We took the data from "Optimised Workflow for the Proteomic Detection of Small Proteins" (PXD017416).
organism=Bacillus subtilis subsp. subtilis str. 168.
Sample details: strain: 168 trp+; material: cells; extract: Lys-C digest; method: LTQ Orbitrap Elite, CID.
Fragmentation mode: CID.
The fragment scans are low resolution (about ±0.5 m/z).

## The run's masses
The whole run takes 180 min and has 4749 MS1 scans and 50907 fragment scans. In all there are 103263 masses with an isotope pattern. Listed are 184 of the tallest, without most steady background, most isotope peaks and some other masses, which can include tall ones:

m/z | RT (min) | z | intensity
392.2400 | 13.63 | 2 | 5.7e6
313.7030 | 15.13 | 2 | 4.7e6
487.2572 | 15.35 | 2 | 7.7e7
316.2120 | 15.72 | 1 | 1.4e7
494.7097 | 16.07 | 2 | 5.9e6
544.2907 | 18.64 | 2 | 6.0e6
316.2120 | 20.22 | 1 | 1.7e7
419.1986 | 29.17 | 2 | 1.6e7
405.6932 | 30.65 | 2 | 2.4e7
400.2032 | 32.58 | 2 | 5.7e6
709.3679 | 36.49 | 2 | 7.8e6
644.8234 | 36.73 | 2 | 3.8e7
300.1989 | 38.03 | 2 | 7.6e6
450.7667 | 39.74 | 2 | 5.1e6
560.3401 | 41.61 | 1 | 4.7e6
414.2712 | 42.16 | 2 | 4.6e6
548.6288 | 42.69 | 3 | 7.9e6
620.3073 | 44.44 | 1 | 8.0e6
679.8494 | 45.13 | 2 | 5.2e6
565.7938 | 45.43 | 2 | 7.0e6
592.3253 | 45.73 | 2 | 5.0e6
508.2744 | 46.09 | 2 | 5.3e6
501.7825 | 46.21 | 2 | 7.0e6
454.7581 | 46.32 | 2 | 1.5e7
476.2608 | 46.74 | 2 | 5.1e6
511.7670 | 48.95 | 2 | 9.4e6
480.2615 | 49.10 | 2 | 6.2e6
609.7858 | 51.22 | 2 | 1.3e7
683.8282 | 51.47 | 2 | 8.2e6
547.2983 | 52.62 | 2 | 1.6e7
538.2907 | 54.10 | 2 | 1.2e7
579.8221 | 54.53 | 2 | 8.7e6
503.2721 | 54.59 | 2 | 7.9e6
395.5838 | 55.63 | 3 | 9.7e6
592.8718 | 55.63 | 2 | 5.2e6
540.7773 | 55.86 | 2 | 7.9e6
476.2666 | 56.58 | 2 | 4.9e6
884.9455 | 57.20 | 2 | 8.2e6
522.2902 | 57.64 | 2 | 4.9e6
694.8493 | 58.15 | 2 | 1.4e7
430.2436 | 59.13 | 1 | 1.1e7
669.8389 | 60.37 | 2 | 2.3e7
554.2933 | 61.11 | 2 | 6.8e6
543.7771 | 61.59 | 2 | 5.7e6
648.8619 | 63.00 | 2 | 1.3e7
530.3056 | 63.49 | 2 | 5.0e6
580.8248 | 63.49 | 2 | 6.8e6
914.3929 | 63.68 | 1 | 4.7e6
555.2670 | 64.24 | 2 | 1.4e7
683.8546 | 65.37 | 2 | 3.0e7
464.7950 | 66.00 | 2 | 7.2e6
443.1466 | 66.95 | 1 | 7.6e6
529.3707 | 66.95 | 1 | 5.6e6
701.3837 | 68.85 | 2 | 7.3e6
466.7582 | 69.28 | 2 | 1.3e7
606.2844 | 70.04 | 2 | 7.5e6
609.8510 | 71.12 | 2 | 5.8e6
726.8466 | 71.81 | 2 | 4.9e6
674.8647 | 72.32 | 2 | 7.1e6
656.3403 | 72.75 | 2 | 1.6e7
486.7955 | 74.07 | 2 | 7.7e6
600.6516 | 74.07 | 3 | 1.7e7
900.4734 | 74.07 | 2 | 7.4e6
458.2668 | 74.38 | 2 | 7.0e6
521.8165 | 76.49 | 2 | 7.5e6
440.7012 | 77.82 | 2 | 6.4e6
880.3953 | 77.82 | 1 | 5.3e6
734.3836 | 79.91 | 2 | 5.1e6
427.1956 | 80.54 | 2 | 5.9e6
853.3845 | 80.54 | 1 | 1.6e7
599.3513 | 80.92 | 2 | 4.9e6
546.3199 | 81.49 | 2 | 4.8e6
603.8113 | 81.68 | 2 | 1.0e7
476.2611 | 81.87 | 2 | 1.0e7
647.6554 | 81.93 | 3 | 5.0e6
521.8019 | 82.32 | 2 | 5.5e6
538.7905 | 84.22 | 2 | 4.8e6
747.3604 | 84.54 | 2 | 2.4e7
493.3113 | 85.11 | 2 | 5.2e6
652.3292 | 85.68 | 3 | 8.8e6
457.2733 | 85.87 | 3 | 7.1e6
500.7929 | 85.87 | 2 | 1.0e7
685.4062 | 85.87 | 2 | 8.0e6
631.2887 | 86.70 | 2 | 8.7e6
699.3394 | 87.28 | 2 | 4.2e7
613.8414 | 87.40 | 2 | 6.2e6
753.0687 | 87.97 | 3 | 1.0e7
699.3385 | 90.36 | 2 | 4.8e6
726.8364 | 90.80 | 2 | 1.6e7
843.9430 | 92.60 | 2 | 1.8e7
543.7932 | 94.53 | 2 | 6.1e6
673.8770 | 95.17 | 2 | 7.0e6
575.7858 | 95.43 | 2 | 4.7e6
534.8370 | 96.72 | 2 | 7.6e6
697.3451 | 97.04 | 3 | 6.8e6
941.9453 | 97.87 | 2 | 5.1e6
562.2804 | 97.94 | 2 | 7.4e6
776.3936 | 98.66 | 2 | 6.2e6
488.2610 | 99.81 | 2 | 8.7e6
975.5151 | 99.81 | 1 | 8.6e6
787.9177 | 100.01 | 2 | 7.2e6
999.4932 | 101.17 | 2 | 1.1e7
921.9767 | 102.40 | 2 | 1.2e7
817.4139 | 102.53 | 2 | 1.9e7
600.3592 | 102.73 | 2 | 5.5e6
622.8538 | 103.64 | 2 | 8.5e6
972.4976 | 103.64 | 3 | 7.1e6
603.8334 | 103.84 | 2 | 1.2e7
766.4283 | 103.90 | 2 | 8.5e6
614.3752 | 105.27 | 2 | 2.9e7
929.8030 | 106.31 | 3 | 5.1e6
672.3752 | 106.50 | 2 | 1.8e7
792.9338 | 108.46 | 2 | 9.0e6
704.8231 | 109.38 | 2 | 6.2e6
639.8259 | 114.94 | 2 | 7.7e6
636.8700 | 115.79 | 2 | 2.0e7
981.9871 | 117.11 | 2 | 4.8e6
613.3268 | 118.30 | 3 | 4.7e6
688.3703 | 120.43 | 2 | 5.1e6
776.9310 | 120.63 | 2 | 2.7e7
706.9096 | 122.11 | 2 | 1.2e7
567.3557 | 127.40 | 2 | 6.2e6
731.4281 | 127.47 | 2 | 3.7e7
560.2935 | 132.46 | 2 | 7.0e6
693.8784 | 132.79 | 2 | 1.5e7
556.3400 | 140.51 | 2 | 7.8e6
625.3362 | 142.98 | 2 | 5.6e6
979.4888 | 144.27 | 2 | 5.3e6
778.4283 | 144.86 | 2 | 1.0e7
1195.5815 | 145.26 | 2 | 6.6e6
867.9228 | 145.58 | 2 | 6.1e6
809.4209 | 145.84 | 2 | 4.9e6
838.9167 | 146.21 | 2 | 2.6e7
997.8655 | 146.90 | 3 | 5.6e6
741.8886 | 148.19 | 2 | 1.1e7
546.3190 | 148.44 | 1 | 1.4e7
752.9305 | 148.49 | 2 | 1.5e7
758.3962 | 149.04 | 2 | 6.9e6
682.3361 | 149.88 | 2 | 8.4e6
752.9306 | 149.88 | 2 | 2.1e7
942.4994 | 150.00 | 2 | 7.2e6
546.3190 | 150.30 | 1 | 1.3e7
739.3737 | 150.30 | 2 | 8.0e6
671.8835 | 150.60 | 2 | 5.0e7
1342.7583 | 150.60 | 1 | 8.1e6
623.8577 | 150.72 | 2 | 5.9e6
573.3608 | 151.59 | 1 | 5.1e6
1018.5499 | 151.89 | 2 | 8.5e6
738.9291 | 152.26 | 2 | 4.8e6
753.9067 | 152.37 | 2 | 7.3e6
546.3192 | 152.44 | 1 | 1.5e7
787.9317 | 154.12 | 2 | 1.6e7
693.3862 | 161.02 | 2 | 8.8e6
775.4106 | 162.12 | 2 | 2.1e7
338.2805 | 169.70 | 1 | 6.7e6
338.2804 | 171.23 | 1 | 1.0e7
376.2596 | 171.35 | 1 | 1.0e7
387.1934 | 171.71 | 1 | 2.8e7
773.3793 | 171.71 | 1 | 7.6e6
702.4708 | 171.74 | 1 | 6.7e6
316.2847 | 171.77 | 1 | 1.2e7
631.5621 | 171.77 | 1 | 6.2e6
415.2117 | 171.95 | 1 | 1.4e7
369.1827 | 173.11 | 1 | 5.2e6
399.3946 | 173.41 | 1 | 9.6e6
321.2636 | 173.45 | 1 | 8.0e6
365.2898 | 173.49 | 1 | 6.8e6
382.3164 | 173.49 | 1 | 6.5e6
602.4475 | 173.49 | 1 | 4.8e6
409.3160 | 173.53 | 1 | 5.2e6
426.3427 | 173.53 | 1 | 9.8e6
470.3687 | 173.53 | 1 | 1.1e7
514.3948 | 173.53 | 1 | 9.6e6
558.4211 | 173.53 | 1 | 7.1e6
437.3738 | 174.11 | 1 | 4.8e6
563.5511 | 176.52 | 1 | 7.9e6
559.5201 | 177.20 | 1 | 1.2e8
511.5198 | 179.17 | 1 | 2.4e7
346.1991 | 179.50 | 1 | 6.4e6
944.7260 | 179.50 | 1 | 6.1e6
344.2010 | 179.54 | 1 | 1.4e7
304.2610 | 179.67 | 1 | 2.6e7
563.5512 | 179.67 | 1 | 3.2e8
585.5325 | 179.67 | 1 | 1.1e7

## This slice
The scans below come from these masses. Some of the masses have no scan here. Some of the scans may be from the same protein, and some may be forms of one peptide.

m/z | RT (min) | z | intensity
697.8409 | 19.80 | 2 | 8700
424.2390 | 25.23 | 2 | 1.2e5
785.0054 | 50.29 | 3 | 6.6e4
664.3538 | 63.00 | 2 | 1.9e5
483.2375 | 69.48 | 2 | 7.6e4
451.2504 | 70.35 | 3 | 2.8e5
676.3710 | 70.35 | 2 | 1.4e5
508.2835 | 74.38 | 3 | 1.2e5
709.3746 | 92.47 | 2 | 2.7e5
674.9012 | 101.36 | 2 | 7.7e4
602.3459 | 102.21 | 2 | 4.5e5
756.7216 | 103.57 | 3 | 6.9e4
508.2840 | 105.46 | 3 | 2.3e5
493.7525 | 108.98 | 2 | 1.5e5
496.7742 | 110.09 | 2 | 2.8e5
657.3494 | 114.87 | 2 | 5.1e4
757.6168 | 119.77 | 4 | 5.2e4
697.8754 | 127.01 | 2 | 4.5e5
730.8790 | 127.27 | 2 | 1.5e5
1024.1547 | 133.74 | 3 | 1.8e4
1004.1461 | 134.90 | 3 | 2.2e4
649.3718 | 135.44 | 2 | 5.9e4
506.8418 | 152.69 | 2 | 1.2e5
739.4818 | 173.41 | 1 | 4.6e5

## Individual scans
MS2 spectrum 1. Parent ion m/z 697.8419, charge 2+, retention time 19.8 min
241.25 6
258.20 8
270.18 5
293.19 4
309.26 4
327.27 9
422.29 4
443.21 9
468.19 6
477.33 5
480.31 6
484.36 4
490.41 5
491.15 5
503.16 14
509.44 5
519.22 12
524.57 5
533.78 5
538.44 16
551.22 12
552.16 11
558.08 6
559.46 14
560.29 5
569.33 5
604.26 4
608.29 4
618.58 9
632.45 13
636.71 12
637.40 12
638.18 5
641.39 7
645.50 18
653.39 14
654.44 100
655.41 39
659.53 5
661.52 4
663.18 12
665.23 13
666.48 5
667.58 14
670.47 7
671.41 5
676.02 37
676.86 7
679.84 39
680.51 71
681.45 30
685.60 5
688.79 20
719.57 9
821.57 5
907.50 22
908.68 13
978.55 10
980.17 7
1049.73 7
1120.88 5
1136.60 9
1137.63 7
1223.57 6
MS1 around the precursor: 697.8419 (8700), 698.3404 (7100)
Annotation: 519.22: y4; 632.45: y5; 719.57: y6; 907.50: y8; 978.55: y9; 1136.60: y11; 1223.57: y12; 258.20: y2-H2O; 241.25: b2-H2O; 688.79: prec-H2O^2; 908.68: y8+i; 1137.63: y11+i
Proposed peptide: [Carbamyl]-KSSAASTSLDQEK, low, 55%; else K[Carbamyl]SSAASTSLDQEK, very low, 30%

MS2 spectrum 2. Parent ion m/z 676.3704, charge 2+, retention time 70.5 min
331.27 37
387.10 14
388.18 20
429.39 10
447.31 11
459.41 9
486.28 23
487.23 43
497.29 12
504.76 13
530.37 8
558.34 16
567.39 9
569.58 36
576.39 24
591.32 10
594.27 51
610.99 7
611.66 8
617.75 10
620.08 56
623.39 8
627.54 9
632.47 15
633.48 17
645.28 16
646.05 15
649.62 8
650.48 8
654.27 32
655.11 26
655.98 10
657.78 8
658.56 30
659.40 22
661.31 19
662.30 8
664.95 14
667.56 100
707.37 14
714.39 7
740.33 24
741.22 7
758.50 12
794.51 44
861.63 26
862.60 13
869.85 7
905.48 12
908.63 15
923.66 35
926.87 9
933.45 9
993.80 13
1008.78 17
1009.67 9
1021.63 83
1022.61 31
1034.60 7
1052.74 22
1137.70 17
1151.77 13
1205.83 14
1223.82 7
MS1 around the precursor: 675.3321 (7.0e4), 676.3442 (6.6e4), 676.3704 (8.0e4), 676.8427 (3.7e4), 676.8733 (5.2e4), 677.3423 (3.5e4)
Annotation: 331.27: y3; 558.34: y5; 714.39: y6; 861.63: y7; 1008.78: y8; 1137.70: y9; 569.58: y9^2; 620.08: y10^2; 794.51: b6; 908.63: b7; 1021.63: b8; 1205.83: b10; 610.99: y10-H2O^2; 667.56: prec-H2O^2; 862.60: y7+i; 1009.67: y8+i; 1022.61: b8+i
Proposed peptide: ITEFFRNLPSK, high, 99%

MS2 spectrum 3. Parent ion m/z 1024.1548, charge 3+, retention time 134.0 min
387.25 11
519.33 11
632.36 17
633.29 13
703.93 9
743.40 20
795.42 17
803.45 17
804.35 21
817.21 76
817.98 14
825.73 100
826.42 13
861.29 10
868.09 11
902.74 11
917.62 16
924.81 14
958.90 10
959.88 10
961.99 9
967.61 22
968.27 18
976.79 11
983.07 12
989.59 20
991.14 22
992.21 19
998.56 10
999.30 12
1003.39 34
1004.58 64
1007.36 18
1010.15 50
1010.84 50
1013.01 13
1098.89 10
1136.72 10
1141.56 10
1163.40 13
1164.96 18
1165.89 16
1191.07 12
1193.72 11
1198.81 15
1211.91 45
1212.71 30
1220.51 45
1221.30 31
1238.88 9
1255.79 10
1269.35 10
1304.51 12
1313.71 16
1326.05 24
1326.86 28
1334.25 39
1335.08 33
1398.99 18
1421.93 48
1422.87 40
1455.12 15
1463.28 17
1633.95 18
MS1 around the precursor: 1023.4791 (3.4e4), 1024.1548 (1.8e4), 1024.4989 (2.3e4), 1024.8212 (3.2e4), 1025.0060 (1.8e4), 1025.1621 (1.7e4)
Annotation: 519.33: y4; 632.36: y5; 1421.93: y12; 804.35: y14^2; 968.27: y17^2; 1164.96: y20^2; 743.40: b6; 1136.72: b9; 703.93: b11^2; 825.73: b14^2; 917.62: b16^2; 991.14: b17^2; 1220.51: b21^2; 1334.25: b23^2; 387.25: y3-NH3; 989.59: y8 or b8; 1422.87: y12+i
Proposed peptide: [Carbamyl]-QNGERDFVFNRGADALFTLEDIDQEK, very low, 35%; else another sequence or form, medium, 65%

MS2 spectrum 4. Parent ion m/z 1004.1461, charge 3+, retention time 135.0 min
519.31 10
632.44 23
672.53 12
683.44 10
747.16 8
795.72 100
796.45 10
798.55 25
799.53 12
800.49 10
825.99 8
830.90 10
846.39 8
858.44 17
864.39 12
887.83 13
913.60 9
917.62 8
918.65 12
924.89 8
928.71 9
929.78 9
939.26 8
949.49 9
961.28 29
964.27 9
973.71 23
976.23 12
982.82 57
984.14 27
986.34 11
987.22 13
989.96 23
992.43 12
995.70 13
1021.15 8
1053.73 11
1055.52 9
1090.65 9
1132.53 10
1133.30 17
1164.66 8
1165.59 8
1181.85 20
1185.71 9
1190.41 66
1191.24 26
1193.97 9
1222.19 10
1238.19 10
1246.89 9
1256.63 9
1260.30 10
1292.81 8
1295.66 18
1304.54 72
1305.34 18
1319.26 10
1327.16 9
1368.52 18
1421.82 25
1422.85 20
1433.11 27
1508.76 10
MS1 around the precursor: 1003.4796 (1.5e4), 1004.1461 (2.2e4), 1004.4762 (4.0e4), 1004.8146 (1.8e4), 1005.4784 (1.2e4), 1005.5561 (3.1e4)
Annotation: 519.31: y4; 632.44: y5; 1090.65: y9; 1421.82: y12; 1164.66: y20^2; 1222.19: y21^2; 683.44: b6; 795.72: b14^2; 830.90: b15^2; 887.83: b16^2; 961.28: b17^2; 1132.53: b20^2; 1246.89: b22^2; 1304.54: b23^2; 1368.52: b24^2; 1433.11: b25^2; 858.44: y7-H2O; 1190.41: b21^2 or b10; 1422.85: y12+i
Proposed peptide: [Gln->pyro-Glu]-QNGERDFVFNRGADALFTLEDIDQEK, high, 99%

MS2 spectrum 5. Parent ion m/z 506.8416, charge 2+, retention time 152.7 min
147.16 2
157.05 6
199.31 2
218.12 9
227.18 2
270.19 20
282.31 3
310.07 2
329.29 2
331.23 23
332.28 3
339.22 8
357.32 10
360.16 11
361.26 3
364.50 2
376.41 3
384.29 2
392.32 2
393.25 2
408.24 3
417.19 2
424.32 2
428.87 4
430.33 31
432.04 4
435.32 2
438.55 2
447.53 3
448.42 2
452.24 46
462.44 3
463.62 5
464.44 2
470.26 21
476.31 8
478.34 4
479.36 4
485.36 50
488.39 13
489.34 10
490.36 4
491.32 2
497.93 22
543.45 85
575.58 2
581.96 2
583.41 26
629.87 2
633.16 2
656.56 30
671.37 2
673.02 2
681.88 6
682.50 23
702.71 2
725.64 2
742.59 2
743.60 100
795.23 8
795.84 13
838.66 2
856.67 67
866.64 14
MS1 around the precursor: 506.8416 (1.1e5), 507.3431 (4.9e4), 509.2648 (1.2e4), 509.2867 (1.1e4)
Annotation: 147.16: y1; 218.12: y2; 331.23: y3; 430.33: y4; 543.45: y5; 656.56: y6; 743.60: y7; 856.67: y8; 428.87: y8^2; 157.05: b1; 270.19: b2; 357.32: b3; 470.26: b4; 583.41: b5; 682.50: b6; 866.64: b8; 725.64: y7-H2O; 339.22: b3-H2O; 452.24: b4-H2O; 497.93: prec-H2O^2
Proposed peptide: [Carbamyl]-IISIIVLAK, fairly high, 90%

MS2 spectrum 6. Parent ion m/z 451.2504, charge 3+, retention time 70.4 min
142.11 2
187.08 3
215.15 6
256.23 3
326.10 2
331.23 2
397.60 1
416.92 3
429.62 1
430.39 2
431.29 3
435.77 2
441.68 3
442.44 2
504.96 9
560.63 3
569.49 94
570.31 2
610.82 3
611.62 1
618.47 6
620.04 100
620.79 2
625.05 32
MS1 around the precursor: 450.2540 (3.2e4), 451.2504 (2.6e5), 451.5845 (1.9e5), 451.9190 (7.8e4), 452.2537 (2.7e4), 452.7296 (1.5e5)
Annotation: 431.29: y7^2; 504.96: y8^2; 569.49: y9^2; 620.04: y10^2; 215.15: b2; 610.82: y10-H2O^2; 187.08: a2
Proposed peptide: ITEFFRNLPSK, high, 99%

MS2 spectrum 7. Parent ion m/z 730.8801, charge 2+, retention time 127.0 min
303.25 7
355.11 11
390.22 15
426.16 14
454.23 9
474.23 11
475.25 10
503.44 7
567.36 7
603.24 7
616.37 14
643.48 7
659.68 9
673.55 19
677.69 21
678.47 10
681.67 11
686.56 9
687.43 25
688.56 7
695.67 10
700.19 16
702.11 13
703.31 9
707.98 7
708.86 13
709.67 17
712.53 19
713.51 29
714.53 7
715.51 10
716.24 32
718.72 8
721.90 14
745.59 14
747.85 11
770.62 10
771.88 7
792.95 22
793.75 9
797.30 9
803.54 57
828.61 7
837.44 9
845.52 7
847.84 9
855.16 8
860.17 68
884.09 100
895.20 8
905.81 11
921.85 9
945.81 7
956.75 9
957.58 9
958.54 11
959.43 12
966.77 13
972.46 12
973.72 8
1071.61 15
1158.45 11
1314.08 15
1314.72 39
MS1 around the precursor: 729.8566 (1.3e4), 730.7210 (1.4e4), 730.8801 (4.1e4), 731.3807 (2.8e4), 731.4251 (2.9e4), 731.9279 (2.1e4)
Annotation: 303.25: y3; 390.22: y4; 503.44: y5; 616.37: y6; 745.59: y7; 474.23: b4; 603.24: b5; 716.24: b6; 845.52: b7; 958.54: b8; 1071.61: b9; 1158.45: b10; 1314.72: b12; 721.90: prec-H2O^2
Proposed peptide: [Carbamyl]-VSDEELEIISGVK, fairly high, 90%

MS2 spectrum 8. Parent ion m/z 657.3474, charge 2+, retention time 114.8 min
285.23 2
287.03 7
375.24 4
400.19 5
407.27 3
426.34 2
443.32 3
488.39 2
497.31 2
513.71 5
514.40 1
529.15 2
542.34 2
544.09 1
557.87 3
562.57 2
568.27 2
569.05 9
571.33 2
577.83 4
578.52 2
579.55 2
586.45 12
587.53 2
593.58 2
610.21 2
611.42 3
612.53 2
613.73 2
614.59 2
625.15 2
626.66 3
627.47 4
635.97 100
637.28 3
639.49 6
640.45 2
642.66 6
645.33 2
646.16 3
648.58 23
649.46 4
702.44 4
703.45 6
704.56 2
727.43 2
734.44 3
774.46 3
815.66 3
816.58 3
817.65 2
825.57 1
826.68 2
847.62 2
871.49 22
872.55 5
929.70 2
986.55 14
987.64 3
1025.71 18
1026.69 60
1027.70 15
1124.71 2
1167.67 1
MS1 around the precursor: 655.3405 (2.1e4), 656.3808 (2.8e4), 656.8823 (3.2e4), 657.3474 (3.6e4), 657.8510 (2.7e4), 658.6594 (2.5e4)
Annotation: 407.27: y3; 627.47: y5; 774.46: y6; 871.49: y7; 986.55: y8; 557.87: y9^2; 586.45: y10^2; 443.32: b4; 648.58: prec-H2O^2; 872.55: y7+i; 987.64: y8+i
Proposed peptide: [Carbamyl]-VGKDPFGYFLK, fairly high, 85%; else another sequence or form, very low, 15%

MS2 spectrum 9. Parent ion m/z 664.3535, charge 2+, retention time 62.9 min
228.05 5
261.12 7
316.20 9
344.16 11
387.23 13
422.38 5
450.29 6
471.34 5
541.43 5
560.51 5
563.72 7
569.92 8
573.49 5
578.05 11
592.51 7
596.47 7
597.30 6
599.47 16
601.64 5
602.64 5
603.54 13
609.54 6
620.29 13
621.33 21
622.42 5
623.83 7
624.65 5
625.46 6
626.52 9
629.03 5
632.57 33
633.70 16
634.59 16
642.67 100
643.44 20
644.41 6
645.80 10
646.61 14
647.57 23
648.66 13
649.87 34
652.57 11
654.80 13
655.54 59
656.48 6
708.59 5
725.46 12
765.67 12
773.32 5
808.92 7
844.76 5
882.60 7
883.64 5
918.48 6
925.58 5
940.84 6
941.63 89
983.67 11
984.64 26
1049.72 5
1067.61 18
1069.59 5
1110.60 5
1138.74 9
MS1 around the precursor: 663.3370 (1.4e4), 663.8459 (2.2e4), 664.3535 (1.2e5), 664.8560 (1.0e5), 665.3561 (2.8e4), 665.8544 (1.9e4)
Annotation: 560.51: y6; 773.32: y8; 941.63: y10; 471.34: y10^2; 1069.59: y12; 599.47: y14^2; 316.20: b4; 387.23: b5; 1110.60: b13; 655.54: prec-H2O^2
Proposed peptide: [Carbamyl]-SAGGAPANVSAAIAK, fairly high, 85%; else another sequence or form, very low, 15%

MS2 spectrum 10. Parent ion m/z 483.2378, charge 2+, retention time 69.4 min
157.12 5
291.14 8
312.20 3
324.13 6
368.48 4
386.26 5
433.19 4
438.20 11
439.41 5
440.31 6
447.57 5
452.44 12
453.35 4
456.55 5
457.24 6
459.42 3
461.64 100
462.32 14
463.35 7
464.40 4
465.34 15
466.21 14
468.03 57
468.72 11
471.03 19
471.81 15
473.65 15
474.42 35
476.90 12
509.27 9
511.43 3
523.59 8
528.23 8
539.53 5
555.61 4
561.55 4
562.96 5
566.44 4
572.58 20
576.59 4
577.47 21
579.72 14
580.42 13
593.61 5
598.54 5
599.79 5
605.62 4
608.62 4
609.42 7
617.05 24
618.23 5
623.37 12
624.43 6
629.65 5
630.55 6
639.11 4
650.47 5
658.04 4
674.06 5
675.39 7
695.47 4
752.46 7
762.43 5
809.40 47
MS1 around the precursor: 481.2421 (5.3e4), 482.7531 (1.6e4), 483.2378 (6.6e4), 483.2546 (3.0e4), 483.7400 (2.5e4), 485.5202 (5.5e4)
Annotation: 291.14: y3; 438.20: y4; 509.27: y5; 580.42: y6; 809.40: y9; 157.12: b1; 386.26: b4; 457.24: b5; 528.23: b6; 675.39: b7; 762.43: b8; 474.42: prec-H2O^2
Proposed peptide: [Carbamyl]-LGGDAAFSGK, fairly high, 85%; else another sequence or form, very low, 15%

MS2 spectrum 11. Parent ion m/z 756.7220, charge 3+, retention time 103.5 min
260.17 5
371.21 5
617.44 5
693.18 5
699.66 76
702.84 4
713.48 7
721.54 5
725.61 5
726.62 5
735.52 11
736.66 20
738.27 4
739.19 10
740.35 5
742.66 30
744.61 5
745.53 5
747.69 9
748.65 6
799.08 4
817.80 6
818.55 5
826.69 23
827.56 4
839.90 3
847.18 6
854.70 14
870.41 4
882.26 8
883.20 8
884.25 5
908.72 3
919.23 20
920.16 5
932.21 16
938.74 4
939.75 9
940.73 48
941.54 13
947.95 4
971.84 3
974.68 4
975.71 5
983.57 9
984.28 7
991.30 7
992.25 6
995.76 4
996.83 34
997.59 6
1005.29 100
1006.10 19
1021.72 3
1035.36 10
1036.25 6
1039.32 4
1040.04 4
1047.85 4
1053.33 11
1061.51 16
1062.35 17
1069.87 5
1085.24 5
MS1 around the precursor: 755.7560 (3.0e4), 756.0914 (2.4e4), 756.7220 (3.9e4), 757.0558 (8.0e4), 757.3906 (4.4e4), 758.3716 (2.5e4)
Annotation: -
Proposed peptide: unknown

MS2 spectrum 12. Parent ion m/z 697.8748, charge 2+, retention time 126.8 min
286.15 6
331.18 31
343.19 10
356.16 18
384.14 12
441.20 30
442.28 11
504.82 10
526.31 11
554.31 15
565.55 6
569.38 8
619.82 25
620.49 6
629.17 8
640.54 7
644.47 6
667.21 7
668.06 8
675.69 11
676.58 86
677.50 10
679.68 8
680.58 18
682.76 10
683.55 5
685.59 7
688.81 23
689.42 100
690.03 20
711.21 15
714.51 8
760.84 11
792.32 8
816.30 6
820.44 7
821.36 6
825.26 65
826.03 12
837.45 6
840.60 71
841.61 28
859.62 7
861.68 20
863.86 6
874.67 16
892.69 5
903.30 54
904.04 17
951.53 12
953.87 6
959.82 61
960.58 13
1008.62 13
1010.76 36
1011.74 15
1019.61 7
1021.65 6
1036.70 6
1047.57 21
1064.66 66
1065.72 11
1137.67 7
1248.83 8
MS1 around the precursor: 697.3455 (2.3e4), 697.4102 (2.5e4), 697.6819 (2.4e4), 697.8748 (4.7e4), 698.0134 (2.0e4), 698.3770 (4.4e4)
Against scan 6, the neutral mass is about 43.01 Da heavier. Shared peaks include scan 6's y8^2, y9^2 and y10^2.
Annotation: 331.18: y3; 714.51: y6; 861.68: y7; 1008.62: y8; 504.82: y8^2; 1137.67: y9; 569.38: y9^2; 619.82: y10^2; 837.45: b6; 951.53: b7; 1064.66: b8; 1248.83: b10; 820.44: b6-NH3; 1047.57: b8-NH3; 1036.70: a8; 688.81: prec-H2O^2; 1065.72: b8+i
Proposed peptide: [Carbamyl]-ITEFFRNLPSK, fairly high, 85%; else another sequence or form, very low, 15%

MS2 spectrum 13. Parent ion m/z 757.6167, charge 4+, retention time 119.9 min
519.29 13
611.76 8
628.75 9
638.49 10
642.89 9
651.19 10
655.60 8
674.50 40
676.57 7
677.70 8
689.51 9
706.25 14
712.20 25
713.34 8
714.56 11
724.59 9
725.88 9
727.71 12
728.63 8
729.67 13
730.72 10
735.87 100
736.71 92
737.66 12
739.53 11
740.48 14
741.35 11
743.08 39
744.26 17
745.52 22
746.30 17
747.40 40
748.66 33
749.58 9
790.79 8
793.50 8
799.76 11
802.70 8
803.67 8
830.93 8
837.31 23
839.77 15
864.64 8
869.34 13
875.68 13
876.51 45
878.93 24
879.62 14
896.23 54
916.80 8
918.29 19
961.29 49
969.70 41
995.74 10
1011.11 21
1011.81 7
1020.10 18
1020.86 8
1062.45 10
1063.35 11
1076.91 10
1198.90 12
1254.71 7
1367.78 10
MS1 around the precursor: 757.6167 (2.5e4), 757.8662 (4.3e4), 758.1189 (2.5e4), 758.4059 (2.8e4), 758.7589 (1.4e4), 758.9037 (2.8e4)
Compared with scan 4, this peptide measures about 17.02 Da heavier. Shared peaks include that scan's y4. Moved by the same mass, divided by the ion's charge: scan 4's b15^2 to 839.77, b16^2 to 896.23, b17^2 to 969.70.
Annotation: 519.29: y4; 747.40: y6; 876.51: y7; 839.77: b15^2; 896.23: b16^2; 969.70: b17^2; 1020.10: b18^2; 1076.91: b19^2; 1198.90: b21^2; 837.31: b22^3; 875.68: b23^3; 1011.11: b18-H2O^2; 1367.78: b24-H2O^2
Proposed peptide: QNGERDFVFNRGADALFTLEDIDQEK, high, 99%

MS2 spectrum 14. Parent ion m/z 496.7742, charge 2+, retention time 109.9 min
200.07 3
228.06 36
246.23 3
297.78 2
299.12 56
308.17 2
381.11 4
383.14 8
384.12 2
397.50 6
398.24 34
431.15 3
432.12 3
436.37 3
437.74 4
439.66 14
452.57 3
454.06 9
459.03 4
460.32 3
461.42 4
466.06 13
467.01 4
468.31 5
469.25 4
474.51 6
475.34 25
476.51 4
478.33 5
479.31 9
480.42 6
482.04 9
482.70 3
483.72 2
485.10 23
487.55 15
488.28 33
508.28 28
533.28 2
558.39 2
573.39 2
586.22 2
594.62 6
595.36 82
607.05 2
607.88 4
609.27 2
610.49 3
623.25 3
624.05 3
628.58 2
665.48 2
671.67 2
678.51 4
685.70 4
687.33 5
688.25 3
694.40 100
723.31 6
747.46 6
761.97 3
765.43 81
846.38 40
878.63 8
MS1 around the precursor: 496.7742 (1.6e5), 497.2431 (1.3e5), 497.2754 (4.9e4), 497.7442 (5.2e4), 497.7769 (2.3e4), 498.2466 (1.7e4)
Annotation: 246.23: y2; 508.28: y4; 595.36: y5; 694.40: y6; 765.43: y7; 878.63: y8; 439.66: y8^2; 228.06: b2; 299.12: b3; 398.24: b4; 485.10: b5; 846.38: b8; 200.07: a2; 487.55: prec-H2O^2
Proposed peptide: [Carbamyl]-AIAVSDFVK, fairly high, 90%

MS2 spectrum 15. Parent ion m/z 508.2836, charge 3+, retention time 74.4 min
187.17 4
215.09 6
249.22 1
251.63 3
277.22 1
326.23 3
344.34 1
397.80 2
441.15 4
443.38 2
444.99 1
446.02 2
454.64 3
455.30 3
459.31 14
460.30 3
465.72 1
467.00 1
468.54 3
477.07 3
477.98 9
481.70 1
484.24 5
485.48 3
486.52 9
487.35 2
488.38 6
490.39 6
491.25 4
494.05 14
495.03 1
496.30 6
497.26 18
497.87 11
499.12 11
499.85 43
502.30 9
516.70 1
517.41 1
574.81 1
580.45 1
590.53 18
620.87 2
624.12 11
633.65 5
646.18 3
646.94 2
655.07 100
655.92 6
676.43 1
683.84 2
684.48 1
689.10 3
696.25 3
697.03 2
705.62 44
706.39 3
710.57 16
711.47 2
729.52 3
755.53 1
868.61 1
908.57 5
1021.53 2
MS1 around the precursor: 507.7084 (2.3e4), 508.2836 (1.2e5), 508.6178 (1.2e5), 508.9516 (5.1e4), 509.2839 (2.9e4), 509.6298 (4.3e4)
Against scan 6, this peptide measures about 171.10 Da heavier. Shared peaks include that scan's b2. Moved by the same mass, divided by the ion's charge: that scan's y8^2 to 590.53 (y9^2 here), y9^2 to 655.07 (y10^2 here), y10^2 to 705.62 (y11^2 here).
Annotation: 502.30: y4; 251.63: y4^2; 729.52: y6; 443.38: y7^2; 590.53: y9^2; 655.07: y10^2; 705.62: y11^2; 215.09: b2; 908.57: b7; 454.64: b7^2; 689.10: b11^2; 484.24: y4-H2O; 326.23: b3-H2O; 187.17: a2
Proposed peptide: ITEFFRNLPSK[Carbamyl]K, medium, 80%; else another sequence or form, very low, 20%

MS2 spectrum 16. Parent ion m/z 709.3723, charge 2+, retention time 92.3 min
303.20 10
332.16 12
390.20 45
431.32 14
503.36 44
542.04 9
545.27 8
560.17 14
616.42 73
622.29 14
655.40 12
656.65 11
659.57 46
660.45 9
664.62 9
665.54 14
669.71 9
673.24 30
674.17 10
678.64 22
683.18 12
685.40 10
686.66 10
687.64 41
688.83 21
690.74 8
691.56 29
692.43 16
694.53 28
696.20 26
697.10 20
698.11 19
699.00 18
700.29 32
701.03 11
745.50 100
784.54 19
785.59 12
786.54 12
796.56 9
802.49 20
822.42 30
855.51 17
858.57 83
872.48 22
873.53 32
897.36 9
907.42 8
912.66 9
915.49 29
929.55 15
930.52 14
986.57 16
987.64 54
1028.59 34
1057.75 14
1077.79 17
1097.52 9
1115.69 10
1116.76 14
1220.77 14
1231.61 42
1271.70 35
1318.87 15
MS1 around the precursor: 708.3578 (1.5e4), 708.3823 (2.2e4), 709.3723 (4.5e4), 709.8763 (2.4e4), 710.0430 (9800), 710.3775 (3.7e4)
Compared with scan 7, this peptide measures about 43.02 Da lighter. Recurring here: scan 7's y3, y4, y5, y6 and y7. Shifted by that mass: that scan's b4 to 431.32, b5 to 560.17, b6 to 673.24, b7 to 802.49, b8 to 915.49.
Annotation: 303.20: y3; 390.20: y4; 503.36: y5; 616.42: y6; 745.50: y7; 858.57: y8; 987.64: y9; 1116.76: y10; 1231.61: y11; 431.32: b4; 560.17: b5; 673.24: b6; 802.49: b7; 915.49: b8; 1028.59: b9; 1115.69: b10; 1271.70: b12; 655.40: b6-H2O; 1097.52: b10-H2O; 700.29: prec-H2O^2; 674.17: b6+i
Proposed peptide: VSDEELEIISGVK, high, 99%

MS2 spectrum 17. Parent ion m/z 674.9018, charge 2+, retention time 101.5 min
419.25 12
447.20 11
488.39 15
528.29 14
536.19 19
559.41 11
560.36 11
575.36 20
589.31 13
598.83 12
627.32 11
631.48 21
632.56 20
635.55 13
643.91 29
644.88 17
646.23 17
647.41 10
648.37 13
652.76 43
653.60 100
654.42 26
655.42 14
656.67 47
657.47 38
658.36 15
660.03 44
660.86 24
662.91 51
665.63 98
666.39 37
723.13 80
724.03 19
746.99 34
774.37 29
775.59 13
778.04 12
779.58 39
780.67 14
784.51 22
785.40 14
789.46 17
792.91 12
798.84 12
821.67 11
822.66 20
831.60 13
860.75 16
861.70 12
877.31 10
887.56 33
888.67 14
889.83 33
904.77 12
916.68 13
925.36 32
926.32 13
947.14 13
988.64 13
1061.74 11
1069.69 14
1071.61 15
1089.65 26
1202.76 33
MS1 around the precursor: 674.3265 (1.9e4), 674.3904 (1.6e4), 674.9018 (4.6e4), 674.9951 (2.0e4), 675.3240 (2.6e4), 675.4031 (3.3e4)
Annotation: 575.36: y5; 821.67: y7; 528.29: b4; 774.37: b6; 887.56: b7; 988.64: b8; 1089.65: b9; 1202.76: b10; 1071.61: b9-H2O; 665.63: prec-H2O^2; 888.67: b7+i
Proposed peptide: [Carbamyl]-LNTRFVLTTLK, medium, 65%; else another sequence or form, very low, 35%

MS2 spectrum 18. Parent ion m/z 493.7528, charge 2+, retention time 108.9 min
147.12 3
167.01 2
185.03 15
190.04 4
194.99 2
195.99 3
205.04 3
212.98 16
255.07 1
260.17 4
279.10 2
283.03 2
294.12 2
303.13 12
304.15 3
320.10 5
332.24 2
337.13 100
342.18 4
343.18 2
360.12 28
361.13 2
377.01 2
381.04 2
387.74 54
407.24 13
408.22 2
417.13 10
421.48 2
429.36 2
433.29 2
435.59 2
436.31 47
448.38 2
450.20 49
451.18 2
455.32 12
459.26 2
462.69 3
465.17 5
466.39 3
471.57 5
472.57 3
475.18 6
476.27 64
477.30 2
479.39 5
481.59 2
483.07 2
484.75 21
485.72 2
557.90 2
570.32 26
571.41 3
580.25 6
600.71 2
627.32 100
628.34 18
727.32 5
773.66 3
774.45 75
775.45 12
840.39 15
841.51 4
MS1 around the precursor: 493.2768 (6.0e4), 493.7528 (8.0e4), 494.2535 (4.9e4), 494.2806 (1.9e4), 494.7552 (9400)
Relative to scan 8, the neutral mass is about 327.19 Da lighter. The peaks in common include that scan's y3, y5 and y6.
Annotation: 147.12: y1; 260.17: y2; 407.24: y3; 570.32: y4; 627.32: y5; 774.45: y6; 387.74: y6^2; 436.31: y7^2; 212.98: b2; 360.12: b3; 417.13: b4; 580.25: b5; 727.32: b6; 840.39: b7; 342.18: b3-H2O; 185.03: a2; 332.24: a3; 484.75: prec-H2O^2; 361.13: b3+i; 408.22: y3+i; 571.41: y4+i; 628.34: y5+i; 775.45: y6+i; 841.51: b7+i
Proposed peptide: DPFGYFLK, high, 99%

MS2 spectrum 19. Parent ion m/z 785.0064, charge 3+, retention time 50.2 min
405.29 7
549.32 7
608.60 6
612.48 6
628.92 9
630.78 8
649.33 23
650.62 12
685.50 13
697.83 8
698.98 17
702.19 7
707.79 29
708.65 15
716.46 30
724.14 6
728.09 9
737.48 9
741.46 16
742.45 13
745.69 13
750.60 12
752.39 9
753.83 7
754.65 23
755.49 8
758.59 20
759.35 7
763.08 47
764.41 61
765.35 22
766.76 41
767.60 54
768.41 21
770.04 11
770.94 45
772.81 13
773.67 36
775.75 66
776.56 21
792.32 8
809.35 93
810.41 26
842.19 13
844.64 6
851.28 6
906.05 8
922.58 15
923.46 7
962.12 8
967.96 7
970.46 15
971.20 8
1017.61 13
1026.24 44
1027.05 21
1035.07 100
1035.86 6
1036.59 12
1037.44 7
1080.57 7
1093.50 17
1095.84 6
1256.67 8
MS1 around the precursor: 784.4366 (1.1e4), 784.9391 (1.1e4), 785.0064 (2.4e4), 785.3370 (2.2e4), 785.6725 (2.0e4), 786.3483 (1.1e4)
Annotation: 649.33: y5; 809.35: y6; 922.58: y7; 1036.59: y8; 1093.50: y9; 1256.67: y10; 628.92: y10^2; 773.67: y12^2; 842.19: y13^2; 906.05: y14^2; 970.46: y15^2; 1035.07: y16^2; 549.32: b8^2; 630.78: b9^2; 716.46: b11^2; 772.81: b12^2; 698.98: b16^3; 792.32: y6-NH3; 1080.57: b8-NH3; 810.41: y6+i; 923.46: y7+i; 1037.44: y8+i
Proposed peptide: K[Carbamyl]IEEQHEC[Carbamidomethyl]YGNIC[Carbamidomethyl]NDC[Carbamidomethyl]IK, low, 50%; else [Carbamyl]-KIEEQHEC[Carbamidomethyl]YGNIC[Carbamidomethyl]NDC[Carbamidomethyl]IK, very low, 35%; else another sequence or form, very low, 15%

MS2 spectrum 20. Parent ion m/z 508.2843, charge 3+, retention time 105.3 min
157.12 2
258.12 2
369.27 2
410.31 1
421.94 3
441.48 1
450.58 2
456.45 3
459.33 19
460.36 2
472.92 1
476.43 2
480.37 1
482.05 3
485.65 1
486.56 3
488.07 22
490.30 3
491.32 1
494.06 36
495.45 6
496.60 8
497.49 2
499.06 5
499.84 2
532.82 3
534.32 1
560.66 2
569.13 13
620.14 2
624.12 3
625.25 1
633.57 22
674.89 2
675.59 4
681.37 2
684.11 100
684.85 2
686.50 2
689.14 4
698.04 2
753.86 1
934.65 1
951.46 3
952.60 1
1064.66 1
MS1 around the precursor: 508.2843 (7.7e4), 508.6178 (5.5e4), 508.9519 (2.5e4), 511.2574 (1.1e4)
Compared with scan 12, the neutral mass is about 128.10 Da heavier. Recurring here: that scan's b7. Shifted by that mass, divided by the ion's charge: scan 12's y3 to 459.33 (y4 here), y8^2 to 569.13 (y9^2 here), y9^2 to 633.57 (y10^2 here), y10^2 to 684.11 (y11^2 here).
Annotation: 459.33: y4; 686.50: y6; 421.94: y7^2; 495.45: y8^2; 569.13: y9^2; 633.57: y10^2; 684.11: y11^2; 456.45: y11^3; 951.46: b7; 532.82: b8^2; 689.14: b11^2; 486.56: y8-H2O^2; 460.36: y4+i; 952.60: b7+i
Proposed peptide: [Carbamyl]-ITEFFRNLPSKK, fairly high, 85%; else another sequence or form, very low, 15%

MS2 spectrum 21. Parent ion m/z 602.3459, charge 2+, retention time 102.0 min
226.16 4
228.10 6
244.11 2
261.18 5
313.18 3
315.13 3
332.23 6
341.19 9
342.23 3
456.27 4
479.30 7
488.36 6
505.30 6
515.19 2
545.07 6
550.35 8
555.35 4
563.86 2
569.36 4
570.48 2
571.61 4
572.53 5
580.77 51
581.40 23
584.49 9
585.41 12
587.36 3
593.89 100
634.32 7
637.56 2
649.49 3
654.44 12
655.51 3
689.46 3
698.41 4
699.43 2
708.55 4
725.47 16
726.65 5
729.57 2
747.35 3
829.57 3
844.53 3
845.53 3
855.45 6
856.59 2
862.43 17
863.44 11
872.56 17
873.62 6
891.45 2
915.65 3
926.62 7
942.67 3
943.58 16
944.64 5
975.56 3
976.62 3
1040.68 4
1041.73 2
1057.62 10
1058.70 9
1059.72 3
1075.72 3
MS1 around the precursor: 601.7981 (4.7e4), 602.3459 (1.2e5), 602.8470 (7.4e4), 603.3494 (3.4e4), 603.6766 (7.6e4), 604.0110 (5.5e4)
Annotation: 261.18: y2; 332.23: y3; 479.30: y4; 550.35: y5; 649.49: y6; 891.45: y8; 313.18: b2; 555.35: b4; 654.44: b5; 725.47: b6; 872.56: b7; 943.58: b8; 1057.62: b9; 855.45: b7-NH3; 926.62: b8-NH3; 1040.68: b9-NH3; 844.53: a7; 655.51: b5+i; 726.65: b6+i; 856.59: b7-NH3+i; 873.62: b7+i; 944.64: b8+i; 1041.73: b9-NH3+i
Proposed peptide: [Carbamyl]-LREIVAFANK, fairly high, 85%; else another sequence or form, very low, 15%

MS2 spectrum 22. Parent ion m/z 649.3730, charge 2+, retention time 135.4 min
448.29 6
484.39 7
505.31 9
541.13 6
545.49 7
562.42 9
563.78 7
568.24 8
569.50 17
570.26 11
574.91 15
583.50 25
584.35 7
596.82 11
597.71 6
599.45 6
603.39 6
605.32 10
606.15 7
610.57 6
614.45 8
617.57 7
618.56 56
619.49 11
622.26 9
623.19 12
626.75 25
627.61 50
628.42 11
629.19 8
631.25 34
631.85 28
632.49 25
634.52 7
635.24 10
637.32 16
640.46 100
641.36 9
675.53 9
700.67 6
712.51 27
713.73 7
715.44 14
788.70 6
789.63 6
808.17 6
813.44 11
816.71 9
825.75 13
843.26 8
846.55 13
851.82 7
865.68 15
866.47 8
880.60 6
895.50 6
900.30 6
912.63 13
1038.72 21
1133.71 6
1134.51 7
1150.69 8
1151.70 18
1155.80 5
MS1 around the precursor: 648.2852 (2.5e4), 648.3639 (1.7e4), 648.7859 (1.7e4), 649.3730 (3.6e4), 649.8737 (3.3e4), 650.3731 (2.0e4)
Annotation: 583.50: y5; 712.51: y6; 825.75: y7; 912.63: y8; 1155.80: y10; 715.44: b6; 1038.72: b9; 1151.70: b10; 1133.71: b10-H2O; 640.46: prec-H2O^2; 584.35: y5+i
Proposed peptide: [Carbamyl]-VDQSLEPLLLK, medium, 80%; else another sequence or form, very low, 20%

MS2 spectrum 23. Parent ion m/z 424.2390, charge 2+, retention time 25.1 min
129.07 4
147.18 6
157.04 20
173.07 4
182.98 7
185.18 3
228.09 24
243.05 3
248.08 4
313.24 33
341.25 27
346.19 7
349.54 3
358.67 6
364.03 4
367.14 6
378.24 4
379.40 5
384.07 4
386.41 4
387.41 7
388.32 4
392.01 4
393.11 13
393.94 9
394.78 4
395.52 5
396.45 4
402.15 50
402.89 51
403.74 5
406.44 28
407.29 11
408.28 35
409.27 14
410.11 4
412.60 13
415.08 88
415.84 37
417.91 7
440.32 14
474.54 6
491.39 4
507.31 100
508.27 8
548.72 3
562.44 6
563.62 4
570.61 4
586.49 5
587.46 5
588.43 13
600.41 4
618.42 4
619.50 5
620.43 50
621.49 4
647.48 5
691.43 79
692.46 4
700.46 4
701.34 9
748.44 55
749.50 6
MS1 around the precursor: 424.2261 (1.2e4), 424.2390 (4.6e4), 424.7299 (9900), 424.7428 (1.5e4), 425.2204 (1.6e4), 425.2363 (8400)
Annotation: 147.18: y1; 408.28: y3; 507.31: y4; 620.43: y5; 691.43: y6; 748.44: y7; 157.04: b2; 228.09: b3; 341.25: b4; 440.32: b5; 600.41: b6; 701.34: b7; 415.08: prec-H2O^2; 508.27: y4+i; 621.49: y5+i; 692.46: y6+i; 749.50: y7+i
Proposed peptide: VGALVC[Carbamidomethyl]TK, high, 99%

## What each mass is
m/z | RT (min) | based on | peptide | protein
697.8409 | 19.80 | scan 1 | [Carbamyl]-KSSAASTSLDQEK (site uncertain) | bshC
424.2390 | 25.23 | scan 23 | VGALVC[Carbamidomethyl]TK | ydjE
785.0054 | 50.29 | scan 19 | K[Carbamyl]IEEQHEC[Carbamidomethyl]YGNIC[Carbamidomethyl]NDC[Carbamidomethyl]IK (site uncertain) | yhfH
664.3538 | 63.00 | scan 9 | [Carbamyl]-SAGGAPANVSAAIAK | ydjE
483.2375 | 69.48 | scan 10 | [Carbamyl]-LGGDAAFSGK | ydjE
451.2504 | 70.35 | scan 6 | ITEFFRNLPSK | yhfH
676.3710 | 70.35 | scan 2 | ITEFFRNLPSK | yhfH
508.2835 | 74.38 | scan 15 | ITEFFRNLPSK[Carbamyl]K (uncertain) | yhfH, if the peptide is right
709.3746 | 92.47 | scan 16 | VSDEELEIISGVK | ydjE
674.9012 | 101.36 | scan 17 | [Carbamyl]-LNTRFVLTTLK (uncertain) | rlmN, if the peptide is right
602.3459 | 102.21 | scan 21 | [Carbamyl]-LREIVAFANK | ydjE
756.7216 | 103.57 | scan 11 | unknown | -
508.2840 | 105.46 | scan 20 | [Carbamyl]-ITEFFRNLPSKK | yhfH
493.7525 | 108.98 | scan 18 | DPFGYFLK | ydjE
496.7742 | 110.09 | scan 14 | [Carbamyl]-AIAVSDFVK | ydjE
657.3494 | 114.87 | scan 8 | [Carbamyl]-VGKDPFGYFLK | ydjE
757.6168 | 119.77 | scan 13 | QNGERDFVFNRGADALFTLEDIDQEK | ydjE
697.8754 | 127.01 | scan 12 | [Carbamyl]-ITEFFRNLPSK | yhfH
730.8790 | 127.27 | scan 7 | [Carbamyl]-VSDEELEIISGVK | ydjE
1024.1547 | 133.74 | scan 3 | [Carbamyl]-QNGERDFVFNRGADALFTLEDIDQEK (only a guess) | ydjE, if the peptide is right
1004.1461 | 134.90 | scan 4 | [Gln->pyro-Glu]-QNGERDFVFNRGADALFTLEDIDQEK | ydjE
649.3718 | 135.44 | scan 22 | [Carbamyl]-VDQSLEPLLLK (uncertain) | bshC, if the peptide is right
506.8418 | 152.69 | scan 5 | [Carbamyl]-IISIIVLAK | bshC
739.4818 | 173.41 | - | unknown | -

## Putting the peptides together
- Scans 1 and 5: 2 peptides of Putative cysteine ligase BshC (bshC, P55342). These scans cover residues 106-114 and 163-175 of its 539 residues. Scan 22 may belong here too.
- Scans 2, 6, 12, 19 and 20: 3 peptides of Uncharacterized protein YhfH (yhfH, O07606). These scans cover residues 7-18 and 25-42 of its 46 residues. Scan 15 may belong here too.
- Scans 4, 7, 8, 9, 10, 13, 14, 16, 18, 21 and 23: 9 peptides of Uncharacterized sugar kinase YdjE (ydjE, O34768). These scans cover residues 34-69, 99-124, 187-208 and 286-303 of its 320 residues. Scan 3 may belong here too.